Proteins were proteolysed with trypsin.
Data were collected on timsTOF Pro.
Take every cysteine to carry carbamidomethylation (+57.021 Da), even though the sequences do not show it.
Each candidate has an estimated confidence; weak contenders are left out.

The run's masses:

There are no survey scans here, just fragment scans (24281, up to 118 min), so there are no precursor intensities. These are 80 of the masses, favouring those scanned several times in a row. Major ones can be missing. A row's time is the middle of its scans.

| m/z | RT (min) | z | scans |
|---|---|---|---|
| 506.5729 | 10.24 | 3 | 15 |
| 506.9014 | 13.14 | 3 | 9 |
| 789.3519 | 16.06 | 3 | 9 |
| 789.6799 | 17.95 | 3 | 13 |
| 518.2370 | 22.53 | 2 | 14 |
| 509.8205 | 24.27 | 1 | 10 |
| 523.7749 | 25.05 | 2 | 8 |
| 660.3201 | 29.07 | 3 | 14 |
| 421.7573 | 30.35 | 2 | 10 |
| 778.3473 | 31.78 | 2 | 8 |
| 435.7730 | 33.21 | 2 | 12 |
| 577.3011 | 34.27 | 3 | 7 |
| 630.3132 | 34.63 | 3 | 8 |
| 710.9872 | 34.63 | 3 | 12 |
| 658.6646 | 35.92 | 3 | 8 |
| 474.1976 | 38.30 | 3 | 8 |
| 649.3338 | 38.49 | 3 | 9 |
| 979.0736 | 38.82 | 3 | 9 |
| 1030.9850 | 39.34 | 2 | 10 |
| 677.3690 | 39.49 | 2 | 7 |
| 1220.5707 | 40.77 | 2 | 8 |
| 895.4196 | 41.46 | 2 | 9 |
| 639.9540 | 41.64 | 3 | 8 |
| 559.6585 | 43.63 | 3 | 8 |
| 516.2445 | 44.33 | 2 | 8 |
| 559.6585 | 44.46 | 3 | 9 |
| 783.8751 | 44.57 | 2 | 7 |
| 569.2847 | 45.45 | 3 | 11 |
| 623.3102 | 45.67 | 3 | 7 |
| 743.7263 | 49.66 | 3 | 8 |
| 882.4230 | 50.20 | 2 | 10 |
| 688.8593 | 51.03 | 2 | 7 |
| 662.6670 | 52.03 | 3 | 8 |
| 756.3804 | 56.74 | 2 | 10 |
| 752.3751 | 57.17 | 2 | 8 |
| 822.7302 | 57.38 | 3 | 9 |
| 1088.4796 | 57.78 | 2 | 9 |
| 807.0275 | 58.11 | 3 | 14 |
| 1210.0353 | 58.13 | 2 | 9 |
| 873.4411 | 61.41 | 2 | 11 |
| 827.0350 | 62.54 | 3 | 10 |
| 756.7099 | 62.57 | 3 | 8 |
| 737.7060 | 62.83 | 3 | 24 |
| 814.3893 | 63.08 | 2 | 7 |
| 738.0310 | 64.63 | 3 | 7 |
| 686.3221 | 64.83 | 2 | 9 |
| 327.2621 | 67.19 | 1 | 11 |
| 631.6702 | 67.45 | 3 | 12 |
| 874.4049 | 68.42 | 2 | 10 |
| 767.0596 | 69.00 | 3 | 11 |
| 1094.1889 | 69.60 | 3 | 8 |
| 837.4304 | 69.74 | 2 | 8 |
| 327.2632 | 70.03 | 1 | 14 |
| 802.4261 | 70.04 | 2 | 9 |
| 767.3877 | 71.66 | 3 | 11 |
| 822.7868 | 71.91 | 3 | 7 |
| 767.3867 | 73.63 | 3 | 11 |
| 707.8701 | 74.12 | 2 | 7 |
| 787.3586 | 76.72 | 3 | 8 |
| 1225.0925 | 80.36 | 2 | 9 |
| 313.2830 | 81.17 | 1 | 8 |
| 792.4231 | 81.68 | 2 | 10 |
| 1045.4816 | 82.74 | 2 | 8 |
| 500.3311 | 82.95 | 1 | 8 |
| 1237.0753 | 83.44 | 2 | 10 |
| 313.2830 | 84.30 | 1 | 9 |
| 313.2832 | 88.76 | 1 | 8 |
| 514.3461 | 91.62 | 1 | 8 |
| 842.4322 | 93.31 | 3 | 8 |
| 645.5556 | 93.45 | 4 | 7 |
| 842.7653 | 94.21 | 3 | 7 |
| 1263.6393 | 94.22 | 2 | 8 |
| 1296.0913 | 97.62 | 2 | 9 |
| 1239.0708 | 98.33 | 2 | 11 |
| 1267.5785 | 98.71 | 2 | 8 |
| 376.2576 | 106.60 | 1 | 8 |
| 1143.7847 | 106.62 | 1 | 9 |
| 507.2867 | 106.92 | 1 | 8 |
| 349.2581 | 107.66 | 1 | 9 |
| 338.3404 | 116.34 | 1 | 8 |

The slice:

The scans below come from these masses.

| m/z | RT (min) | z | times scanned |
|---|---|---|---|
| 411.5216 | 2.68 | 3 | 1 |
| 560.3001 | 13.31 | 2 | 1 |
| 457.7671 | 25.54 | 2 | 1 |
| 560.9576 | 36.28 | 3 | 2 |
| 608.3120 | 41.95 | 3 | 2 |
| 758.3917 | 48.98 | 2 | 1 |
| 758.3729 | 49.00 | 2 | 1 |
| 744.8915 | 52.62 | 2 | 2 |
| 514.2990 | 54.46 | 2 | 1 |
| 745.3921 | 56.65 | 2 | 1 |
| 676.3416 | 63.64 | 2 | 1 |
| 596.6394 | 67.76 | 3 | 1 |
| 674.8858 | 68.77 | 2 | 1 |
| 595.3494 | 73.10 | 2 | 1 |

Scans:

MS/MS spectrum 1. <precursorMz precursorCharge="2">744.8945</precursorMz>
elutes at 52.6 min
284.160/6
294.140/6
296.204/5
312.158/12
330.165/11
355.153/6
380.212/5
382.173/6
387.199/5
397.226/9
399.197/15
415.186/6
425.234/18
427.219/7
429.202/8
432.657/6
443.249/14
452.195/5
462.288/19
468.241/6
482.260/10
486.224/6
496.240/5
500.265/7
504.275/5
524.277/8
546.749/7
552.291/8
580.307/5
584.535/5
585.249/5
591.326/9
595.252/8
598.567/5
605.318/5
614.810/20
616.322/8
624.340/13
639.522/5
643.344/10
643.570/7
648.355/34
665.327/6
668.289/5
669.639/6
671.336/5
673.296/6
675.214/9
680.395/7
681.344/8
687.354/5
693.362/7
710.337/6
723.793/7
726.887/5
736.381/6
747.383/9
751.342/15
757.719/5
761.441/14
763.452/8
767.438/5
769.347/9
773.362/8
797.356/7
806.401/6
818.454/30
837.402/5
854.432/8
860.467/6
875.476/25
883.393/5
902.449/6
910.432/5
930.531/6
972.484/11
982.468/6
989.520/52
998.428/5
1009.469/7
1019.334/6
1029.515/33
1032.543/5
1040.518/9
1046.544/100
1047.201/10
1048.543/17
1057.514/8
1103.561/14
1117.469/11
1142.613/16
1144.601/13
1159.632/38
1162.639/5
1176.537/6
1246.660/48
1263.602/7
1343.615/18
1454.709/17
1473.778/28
Rank 1: EISIGNGGIGETTLK
Confidence: confident
Fragment matches: 312.158 b3-H2O | 330.165 b3 | 425.234 b4-H2O | 443.249 b4 | 462.288 y4 | 482.260 b5-H2O | 500.265 b5 | 591.326 y5 | 648.355 y6 | 671.336 b7 | 710.337 b8-H2O | 736.381 precursor-NH3++ | 761.441 y7 | 818.454 y8 | 875.476 y9 | 972.484 y10-NH3 | 989.520 y10 | 1029.515 y11-NH3 | 1046.544 y11 | 1142.613 y12-NH3 | 1159.632 y12 | 1246.660 y13

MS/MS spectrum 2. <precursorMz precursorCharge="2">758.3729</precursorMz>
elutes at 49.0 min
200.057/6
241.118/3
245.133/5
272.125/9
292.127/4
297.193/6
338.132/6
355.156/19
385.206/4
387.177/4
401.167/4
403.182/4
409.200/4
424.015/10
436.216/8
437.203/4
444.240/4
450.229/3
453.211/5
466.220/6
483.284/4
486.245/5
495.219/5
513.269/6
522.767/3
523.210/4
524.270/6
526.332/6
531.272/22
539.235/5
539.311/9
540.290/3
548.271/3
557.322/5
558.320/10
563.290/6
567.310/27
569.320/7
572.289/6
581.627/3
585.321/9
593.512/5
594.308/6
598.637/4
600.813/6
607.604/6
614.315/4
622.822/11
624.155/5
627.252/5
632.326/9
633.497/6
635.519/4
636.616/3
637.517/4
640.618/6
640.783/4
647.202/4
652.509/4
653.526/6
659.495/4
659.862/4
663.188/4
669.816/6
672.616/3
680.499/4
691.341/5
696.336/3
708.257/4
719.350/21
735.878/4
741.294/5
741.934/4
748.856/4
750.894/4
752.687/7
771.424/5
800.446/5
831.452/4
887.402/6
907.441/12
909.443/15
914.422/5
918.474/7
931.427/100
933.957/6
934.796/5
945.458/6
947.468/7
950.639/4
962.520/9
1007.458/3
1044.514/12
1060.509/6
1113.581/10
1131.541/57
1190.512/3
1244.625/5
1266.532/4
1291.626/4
Rank 1: GDVISLPDSTPEGTK
Confidence: confident
Fragment matches: 272.125 b3 | 385.206 b4 | 401.167 internal PDST | 466.220 y9++ | 513.269 y5-H2O | 522.767 y10++ | 531.272 y5 | 557.322 a6 | 567.310 b6-H2O | 585.321 b6 | 614.315 y6-H2O | 622.822 y12++ | 632.326 y6 | 719.350 y7 | 914.422 y9-NH3 | 931.427 y9 | 1044.514 y10 | 1131.541 y11 | 1244.625 y12

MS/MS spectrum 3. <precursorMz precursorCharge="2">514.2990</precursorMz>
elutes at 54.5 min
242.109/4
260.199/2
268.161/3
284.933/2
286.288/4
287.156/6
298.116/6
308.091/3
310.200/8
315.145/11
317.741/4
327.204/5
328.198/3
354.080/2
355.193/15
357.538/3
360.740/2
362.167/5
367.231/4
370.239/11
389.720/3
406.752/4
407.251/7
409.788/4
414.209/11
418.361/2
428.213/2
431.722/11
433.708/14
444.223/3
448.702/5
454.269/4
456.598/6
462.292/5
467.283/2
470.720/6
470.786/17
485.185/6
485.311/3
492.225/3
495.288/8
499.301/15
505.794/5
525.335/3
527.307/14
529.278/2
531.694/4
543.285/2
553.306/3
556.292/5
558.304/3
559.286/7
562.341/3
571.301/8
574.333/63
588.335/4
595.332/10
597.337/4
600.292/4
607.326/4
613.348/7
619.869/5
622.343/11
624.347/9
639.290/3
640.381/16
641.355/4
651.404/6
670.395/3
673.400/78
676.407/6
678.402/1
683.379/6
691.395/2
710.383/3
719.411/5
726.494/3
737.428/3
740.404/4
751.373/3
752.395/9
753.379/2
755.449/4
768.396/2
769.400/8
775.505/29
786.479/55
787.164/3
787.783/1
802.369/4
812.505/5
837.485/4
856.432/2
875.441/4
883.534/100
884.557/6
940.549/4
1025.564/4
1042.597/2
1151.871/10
Rank 1: unidentified

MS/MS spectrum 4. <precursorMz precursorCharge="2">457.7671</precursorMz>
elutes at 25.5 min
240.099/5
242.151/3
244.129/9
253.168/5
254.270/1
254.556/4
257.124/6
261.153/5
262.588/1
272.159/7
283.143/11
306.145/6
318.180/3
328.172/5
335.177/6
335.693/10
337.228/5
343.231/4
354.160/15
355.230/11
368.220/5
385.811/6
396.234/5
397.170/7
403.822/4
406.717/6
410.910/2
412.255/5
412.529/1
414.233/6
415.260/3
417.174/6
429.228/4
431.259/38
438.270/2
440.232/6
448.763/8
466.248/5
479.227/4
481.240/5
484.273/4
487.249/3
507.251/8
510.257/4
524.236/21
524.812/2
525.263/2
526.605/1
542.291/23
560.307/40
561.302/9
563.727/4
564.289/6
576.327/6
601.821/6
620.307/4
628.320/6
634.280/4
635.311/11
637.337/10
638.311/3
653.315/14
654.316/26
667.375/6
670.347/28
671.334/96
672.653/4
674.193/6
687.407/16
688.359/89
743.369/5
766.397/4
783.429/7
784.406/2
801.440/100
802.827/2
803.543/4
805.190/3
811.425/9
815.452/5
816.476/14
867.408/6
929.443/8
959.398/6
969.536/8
Rank 1: LLQELGNK
Confidence: confident
Fragment matches: 244.129 y2-NH3 | 261.153 y2 | 318.180 y3 | 337.228 b3-H2O | 355.230 b3 | 414.233 y4-NH3 | 431.259 y4 | 448.763 precursor-H2O++ | 484.273 b4 | 542.291 y5-H2O | 560.307 y5 | 670.347 y6-H2O | 671.334 y6-NH3 | 688.359 y6 | 783.429 y7-H2O | 784.406 y7-NH3 | 801.440 y7

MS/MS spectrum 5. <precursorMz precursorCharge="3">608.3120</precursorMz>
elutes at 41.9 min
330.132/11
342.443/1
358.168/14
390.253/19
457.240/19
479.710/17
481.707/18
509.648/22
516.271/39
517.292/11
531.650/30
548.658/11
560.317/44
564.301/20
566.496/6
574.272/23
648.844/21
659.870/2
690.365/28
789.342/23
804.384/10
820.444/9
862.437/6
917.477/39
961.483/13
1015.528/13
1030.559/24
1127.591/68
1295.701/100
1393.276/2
Rank 1: VVEEAPAPLIDEDARAK
Confidence: probable
Fragment matches: 330.132 internal EEA | 560.317 y5 | 564.301 y10++ | 804.384 y7 | 862.437 y16++ | 917.477 y8 | 1030.559 y9 | 1127.591 y10 | 1295.701 y12

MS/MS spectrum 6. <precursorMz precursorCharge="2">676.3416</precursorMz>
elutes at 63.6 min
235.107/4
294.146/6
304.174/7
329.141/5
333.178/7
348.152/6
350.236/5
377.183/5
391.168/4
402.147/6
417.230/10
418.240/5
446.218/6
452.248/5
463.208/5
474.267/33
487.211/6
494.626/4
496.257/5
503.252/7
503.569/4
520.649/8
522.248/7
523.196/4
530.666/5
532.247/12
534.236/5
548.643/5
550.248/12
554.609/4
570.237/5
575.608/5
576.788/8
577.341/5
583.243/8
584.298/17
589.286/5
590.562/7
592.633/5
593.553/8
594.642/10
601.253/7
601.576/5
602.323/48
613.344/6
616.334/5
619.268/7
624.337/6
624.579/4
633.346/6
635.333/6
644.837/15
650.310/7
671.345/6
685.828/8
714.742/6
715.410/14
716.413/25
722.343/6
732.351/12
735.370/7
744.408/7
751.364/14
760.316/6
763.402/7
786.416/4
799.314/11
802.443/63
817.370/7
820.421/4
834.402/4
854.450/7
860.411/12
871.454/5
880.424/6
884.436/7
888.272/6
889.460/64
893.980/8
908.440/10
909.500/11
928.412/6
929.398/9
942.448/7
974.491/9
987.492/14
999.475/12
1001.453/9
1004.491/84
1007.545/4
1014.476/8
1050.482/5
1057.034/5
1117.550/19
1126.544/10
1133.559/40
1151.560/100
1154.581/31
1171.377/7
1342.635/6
Rank 1: SLFDSSLQGIER
Confidence: confident
Fragment matches: 474.267 y4 | 532.247 b5-H2O | 550.248 b5 | 602.323 y5 | 619.268 b6-H2O | 715.410 y6 | 732.351 b7-H2O | 802.443 y7 | 860.411 b8-H2O | 871.454 y8-H2O | 889.460 y8 | 987.492 y9-NH3 | 1004.491 y9 | 1133.559 y10-H2O | 1151.560 y10

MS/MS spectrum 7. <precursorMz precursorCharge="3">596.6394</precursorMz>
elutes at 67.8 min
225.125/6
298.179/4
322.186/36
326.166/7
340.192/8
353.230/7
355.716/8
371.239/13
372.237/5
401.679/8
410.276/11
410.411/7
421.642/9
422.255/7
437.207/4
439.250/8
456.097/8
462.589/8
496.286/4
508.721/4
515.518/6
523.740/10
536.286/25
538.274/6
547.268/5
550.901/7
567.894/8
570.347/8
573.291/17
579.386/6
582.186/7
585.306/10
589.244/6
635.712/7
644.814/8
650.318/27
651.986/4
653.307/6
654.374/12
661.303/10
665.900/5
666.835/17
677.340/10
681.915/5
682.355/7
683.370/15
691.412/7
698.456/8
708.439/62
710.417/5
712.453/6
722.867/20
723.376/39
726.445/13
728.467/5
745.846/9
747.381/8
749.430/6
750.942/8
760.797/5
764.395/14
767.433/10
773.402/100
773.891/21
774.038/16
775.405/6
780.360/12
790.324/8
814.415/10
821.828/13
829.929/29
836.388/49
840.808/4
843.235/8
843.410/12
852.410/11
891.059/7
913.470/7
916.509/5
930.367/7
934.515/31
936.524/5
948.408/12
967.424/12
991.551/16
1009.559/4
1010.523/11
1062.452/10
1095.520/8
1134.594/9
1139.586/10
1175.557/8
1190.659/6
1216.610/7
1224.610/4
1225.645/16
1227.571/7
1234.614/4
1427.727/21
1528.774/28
Rank 1: ELTLRLPEGENVDFR
Confidence: confident
Fragment matches: 225.125 b2-H2O | 298.179 b5-H2O++ | 322.186 y2 | 326.166 b3-H2O | 371.239 internal TLR | 437.207 y3 | 439.250 b4-H2O | 496.286 b9-H2O++ | 536.286 y4 | 650.318 y5 | 708.439 b6-H2O | 722.867 y12++ | 726.445 b6 | 764.395 y13-H2O++ | 773.402 y13++ | 829.929 y14++ | 836.388 y7 | 934.515 b8-H2O | 948.408 y8-NH3 | 991.551 b9-H2O | 1009.559 b9 | 1175.557 y10 | 1234.614 b11-H2O | 1427.727 y12-NH3 | 1528.774 y13-NH3

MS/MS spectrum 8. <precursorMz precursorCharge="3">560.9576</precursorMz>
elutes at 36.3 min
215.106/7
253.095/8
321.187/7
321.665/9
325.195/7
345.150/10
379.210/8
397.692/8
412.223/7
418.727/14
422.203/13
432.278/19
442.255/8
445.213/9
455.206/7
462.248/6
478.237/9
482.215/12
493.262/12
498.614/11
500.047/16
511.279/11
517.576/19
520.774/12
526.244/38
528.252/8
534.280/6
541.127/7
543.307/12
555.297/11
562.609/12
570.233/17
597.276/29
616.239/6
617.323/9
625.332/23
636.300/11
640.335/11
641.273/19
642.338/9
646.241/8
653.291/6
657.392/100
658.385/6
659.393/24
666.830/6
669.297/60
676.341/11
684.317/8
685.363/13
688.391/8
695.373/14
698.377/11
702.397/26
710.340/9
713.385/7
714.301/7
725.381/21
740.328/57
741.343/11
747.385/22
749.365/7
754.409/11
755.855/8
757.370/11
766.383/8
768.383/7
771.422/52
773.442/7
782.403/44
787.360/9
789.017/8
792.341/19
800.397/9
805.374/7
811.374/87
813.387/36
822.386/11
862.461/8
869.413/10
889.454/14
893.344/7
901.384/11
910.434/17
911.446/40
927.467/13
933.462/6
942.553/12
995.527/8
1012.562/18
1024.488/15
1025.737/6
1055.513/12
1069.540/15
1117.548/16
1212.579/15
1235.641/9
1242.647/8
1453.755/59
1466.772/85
Rank 1: DVAM[+15.9949]HVAAVNPQVVSK
Confidence: confident
Fragment matches: 215.106 b2 | 379.210 internal HVAA | 432.278 y4 | 455.206 internal VAM[+15.9949]H | 543.307 y5-NH3 | 555.297 precursor-NH3+++ | 570.233 b5 | 657.392 y6 | 669.297 b6 | 676.341 b7-CH4SO | 698.377 y13++ | 725.381 y14-NH3++ | 740.328 b7 | 754.409 y7-NH3 | 771.422 y7 | 811.374 b8 | 910.434 b9 | 1012.562 y10 | 1024.488 b10 | 1466.772 y14

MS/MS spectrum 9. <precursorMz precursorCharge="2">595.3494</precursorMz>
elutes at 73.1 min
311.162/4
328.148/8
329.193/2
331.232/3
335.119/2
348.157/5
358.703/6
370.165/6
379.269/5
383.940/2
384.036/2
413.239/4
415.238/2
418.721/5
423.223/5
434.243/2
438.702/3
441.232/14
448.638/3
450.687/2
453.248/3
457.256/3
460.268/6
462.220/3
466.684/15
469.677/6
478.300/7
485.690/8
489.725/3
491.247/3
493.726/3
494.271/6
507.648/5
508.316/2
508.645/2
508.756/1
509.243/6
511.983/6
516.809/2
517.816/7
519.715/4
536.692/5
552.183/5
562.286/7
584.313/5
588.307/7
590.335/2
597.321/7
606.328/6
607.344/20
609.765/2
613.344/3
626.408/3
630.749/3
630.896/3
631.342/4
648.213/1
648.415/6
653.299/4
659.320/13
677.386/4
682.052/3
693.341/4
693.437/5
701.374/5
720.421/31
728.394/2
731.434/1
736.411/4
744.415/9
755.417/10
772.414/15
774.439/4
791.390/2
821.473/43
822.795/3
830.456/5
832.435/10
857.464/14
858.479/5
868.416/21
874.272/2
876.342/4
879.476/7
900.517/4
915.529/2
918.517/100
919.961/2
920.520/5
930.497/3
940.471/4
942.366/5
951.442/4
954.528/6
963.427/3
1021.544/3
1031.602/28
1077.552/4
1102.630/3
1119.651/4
Rank 1: ASLPTIEFALK
Confidence: probable
Fragment matches: 331.232 y3 | 441.232 internal PTIE | 478.300 y4 | 491.247 internal TIEF | 607.344 y5 | 720.421 y6 | 821.473 y7 | 900.517 y8-H2O | 918.517 y8 | 930.497 b9 | 1031.602 y9

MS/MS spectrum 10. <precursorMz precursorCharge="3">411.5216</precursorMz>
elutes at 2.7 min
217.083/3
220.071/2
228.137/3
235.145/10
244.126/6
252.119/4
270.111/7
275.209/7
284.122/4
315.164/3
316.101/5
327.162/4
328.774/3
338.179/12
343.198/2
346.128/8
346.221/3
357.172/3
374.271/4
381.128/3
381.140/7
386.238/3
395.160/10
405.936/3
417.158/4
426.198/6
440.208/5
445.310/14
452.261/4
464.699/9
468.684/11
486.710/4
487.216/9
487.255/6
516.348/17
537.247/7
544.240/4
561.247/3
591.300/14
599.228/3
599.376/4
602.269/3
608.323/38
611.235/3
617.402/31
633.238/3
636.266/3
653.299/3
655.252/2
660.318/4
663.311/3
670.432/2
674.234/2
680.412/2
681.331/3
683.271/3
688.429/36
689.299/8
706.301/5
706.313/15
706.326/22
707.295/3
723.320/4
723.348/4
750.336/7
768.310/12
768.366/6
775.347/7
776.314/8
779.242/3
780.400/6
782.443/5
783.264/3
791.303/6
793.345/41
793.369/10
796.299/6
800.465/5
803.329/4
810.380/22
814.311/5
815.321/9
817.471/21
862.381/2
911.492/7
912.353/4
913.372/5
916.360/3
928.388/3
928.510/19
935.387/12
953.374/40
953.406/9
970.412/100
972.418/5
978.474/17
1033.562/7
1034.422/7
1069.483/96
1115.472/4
Rank 1: YVCSDNRYR
Confidence: confident
Fragment matches: 235.145 a2 | 338.179 y2 | 591.300 y4-NH3 | 608.323 y4 | 706.326 y5-NH3 | 723.348 y5 | 793.345 y6-NH3 | 810.380 y6 | 953.374 y7-NH3 | 970.412 y7 | 1069.483 y8

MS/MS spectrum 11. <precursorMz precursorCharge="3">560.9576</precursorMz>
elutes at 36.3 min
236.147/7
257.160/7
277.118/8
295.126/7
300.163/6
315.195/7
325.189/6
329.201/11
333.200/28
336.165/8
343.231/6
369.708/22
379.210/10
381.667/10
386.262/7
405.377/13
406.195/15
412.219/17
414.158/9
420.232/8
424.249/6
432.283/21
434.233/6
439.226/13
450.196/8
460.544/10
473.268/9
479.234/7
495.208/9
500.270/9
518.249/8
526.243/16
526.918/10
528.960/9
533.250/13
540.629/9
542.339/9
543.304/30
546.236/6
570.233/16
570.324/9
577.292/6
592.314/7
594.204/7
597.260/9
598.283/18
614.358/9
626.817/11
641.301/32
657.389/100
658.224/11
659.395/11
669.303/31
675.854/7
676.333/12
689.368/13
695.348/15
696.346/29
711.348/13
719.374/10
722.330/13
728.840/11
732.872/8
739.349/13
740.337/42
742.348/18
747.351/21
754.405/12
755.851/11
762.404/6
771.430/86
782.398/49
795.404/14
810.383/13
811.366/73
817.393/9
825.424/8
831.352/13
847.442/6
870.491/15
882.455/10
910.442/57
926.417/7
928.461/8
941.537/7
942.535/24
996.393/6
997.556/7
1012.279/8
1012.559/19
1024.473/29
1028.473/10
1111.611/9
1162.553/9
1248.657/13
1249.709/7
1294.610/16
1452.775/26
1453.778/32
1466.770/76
Same precursor as scan 8 and at about the same time. Recurring here: scan 8's b8, b9, b10, y4, y6, y7, y10 and y14.
Rank 1: DVAM[+15.9949]HVAAVNPQVVSK
Confidence: confident
Fragment matches: 329.201 y6++ | 379.210 internal HVAA | 406.195 b8++ | 432.283 y4 | 439.226 internal VNPQ | 542.339 y5-H2O | 543.304 y5-NH3 | 570.233 b5 | 641.301 a6 | 657.389 y6 | 669.303 b6 | 689.368 y13-H2O++ | 722.330 b7-H2O | 740.337 b7 | 754.405 y7-NH3 | 771.430 y7 | 811.366 b8 | 870.491 y8 | 910.442 b9 | 941.537 y9 | 1012.559 y10 | 1024.473 b10 | 1466.770 y14

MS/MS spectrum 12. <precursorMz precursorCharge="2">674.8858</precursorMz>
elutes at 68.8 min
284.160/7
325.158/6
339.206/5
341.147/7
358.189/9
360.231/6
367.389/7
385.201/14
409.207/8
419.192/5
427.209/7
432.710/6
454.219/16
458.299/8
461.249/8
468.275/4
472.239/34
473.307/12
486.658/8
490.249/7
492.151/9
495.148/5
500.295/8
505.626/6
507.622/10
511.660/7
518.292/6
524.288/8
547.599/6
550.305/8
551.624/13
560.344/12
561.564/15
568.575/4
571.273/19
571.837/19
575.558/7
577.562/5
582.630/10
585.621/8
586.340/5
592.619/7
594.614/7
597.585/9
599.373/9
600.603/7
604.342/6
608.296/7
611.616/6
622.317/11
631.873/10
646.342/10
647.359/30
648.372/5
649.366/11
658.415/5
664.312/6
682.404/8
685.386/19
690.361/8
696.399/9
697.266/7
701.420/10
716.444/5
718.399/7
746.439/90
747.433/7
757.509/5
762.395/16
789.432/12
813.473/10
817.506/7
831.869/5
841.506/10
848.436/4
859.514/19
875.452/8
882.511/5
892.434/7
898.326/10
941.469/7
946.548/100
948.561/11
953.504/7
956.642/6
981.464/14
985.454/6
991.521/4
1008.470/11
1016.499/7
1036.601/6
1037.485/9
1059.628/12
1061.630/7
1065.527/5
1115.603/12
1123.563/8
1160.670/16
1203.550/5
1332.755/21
Rank 1: STTLSIVSSLVNK
Confidence: confident
Fragment matches: 360.231 y3 | 385.201 b4-H2O | 472.239 b5-H2O | 473.307 y4 | 490.249 b5 | 560.344 y5 | 571.837 y11-H2O++ | 746.439 y7 | 789.432 b8 | 841.506 y8-H2O | 859.514 y8 | 946.548 y9 | 1059.628 y10 | 1160.670 y11

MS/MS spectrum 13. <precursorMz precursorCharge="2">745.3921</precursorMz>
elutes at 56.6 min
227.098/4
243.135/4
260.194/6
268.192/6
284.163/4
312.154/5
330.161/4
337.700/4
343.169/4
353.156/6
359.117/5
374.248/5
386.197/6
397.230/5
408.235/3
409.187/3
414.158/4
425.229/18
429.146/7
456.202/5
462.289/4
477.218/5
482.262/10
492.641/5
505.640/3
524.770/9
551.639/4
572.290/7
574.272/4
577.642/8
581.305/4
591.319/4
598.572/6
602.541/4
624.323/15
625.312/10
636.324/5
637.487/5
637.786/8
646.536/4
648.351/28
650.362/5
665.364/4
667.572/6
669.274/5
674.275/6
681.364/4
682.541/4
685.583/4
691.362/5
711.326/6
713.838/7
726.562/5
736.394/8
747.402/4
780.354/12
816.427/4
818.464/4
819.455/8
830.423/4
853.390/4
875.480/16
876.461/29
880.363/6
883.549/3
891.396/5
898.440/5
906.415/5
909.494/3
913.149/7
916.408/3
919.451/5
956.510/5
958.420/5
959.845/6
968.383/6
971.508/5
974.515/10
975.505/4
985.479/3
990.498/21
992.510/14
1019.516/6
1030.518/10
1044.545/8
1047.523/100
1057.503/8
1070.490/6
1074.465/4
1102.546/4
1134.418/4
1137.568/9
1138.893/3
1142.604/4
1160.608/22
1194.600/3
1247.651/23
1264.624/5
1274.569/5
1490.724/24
Against scan 1, the neutral mass is about 1.00 Da heavier. Recurring here: scan 1's b3, y4, y5, y6, y8 and y9. Shifted by that mass: that scan's y10 to 990.498, y11 to 1047.523, y12 to 1160.608, y13 to 1247.651.
Rank 1: EISIGN[+0.9840]GGIGETTLK
Confidence: confident
Fragment matches: 243.135 b2 | 260.194 y2 | 312.154 b3-H2O | 330.161 b3 | 425.229 b4-H2O | 462.289 y4 | 482.262 b5-H2O | 572.290 y12-NH3++ | 591.319 y5 | 624.323 y13++ | 648.351 y6 | 711.326 b8-H2O | 736.394 precursor-H2O++ | 818.464 y8 | 875.480 y9 | 990.498 y10 | 1030.518 y11-NH3 | 1047.523 y11 | 1142.604 y12-H2O | 1160.608 y12 | 1247.651 y13

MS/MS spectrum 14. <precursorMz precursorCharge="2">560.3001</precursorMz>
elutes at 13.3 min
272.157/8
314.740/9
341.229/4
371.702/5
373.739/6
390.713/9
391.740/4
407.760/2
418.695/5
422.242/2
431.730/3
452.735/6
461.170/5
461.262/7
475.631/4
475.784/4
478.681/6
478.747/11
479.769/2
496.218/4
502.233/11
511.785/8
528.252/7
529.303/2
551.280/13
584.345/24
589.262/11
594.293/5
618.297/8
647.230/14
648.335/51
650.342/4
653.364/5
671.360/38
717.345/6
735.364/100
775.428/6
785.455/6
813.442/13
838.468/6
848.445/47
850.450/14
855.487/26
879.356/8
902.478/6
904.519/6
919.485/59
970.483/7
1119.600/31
Rank 1: SIAISPEM[+15.9949]KK
Confidence: confident
Fragment matches: 272.157 b3 | 422.242 y3 | 551.280 y4 | 648.335 y5 | 717.345 y6-H2O | 735.364 y6 | 848.445 y7 | 855.487 y8-CH4SO | 919.485 y8 | 1119.600 precursor

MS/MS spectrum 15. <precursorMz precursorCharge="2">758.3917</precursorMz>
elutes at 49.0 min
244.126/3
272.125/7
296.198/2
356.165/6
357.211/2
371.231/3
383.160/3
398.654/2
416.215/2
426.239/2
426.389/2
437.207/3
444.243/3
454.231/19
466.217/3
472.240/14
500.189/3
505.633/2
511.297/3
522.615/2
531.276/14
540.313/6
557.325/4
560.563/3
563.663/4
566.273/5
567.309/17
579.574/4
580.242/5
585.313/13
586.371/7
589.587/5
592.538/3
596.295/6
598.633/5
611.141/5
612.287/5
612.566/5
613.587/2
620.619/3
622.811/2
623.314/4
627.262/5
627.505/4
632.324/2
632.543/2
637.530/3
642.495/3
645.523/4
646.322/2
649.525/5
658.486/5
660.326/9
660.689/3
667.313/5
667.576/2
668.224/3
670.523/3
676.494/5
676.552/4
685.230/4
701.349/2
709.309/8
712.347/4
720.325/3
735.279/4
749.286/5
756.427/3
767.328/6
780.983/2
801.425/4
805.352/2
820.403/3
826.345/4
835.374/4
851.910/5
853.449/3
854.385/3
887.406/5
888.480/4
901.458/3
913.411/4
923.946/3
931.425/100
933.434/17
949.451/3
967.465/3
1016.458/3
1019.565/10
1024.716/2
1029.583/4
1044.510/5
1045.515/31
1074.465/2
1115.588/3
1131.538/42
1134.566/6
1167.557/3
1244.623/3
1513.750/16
Same precursor as scan 2 and at about the same time. Recurring here: that scan's y5, y6, y9, y9++, y10, y11, y12 and y12++.
Rank 1: GDVISLPDSTPEGTK
Confidence: probable
Fragment matches: 244.126 a3 | 272.125 b3 | 416.215 y4-H2O | 444.243 a5 | 454.231 b5-H2O | 466.217 y9++ | 472.240 b5 | 531.276 y5 | 557.325 a6 | 566.273 y11++ | 567.309 b6-H2O | 585.313 b6 | 622.811 y12++ | 632.324 y6 | 701.349 y7-H2O | 913.411 y9-H2O | 931.425 y9 | 967.465 b10-H2O | 1044.510 y10 | 1131.538 y11 | 1244.623 y12

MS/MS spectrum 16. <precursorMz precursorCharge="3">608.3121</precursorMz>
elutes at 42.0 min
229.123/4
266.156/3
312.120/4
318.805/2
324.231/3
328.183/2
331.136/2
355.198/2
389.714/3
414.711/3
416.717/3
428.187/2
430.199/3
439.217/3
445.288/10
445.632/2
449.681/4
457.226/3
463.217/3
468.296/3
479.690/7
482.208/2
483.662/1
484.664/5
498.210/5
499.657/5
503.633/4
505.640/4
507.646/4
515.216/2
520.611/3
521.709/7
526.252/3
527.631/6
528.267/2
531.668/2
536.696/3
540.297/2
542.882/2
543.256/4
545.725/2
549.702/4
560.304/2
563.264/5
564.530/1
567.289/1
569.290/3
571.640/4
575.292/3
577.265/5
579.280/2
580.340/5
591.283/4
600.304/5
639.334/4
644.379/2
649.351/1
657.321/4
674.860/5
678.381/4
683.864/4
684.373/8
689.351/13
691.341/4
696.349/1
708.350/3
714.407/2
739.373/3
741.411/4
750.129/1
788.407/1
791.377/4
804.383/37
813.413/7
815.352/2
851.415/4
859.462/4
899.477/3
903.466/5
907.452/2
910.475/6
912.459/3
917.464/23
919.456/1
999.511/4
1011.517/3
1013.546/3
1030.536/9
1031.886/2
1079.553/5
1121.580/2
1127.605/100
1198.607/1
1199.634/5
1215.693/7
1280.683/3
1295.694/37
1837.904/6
Same precursor as scan 5 and at about the same time. The peaks in common include scan 5's y5, y7, y8, y9, y10 and y12.
Rank 1: VVEEAPAPLIDEDARAK
Confidence: probable
Fragment matches: 328.183 b3 | 439.217 b4-H2O | 445.288 y4 | 457.226 b4 | 528.267 b5 | 560.304 y5 | 575.292 y16+++ | 639.334 y12-H2O++ | 674.860 y13-H2O++ | 683.864 y13++ | 689.351 y6 | 696.349 b7 | 739.373 y14-H2O++ | 804.383 y7 | 917.464 y8 | 1013.546 y9-NH3 | 1030.536 y9 | 1127.605 y10 | 1295.694 y12

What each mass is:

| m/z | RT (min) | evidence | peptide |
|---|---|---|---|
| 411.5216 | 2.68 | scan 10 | YVCSDNRYR |
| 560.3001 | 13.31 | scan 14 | SIAISPEM[+15.9949]KK |
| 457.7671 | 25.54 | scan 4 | LLQELGNK |
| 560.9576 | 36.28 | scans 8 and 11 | DVAM[+15.9949]HVAAVNPQVVSK |
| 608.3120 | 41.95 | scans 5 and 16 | VVEEAPAPLIDEDARAK |
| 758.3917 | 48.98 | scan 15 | GDVISLPDSTPEGTK |
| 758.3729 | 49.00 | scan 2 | GDVISLPDSTPEGTK |
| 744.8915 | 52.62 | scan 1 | EISIGNGGIGETTLK |
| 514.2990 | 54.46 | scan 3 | unassigned |
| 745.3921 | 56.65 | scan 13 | EISIGN[+0.9840]GGIGETTLK |
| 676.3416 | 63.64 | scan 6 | SLFDSSLQGIER |
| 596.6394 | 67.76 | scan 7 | ELTLRLPEGENVDFR |
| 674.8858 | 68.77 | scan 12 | STTLSIVSSLVNK |
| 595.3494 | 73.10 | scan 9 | ASLPTIEFALK |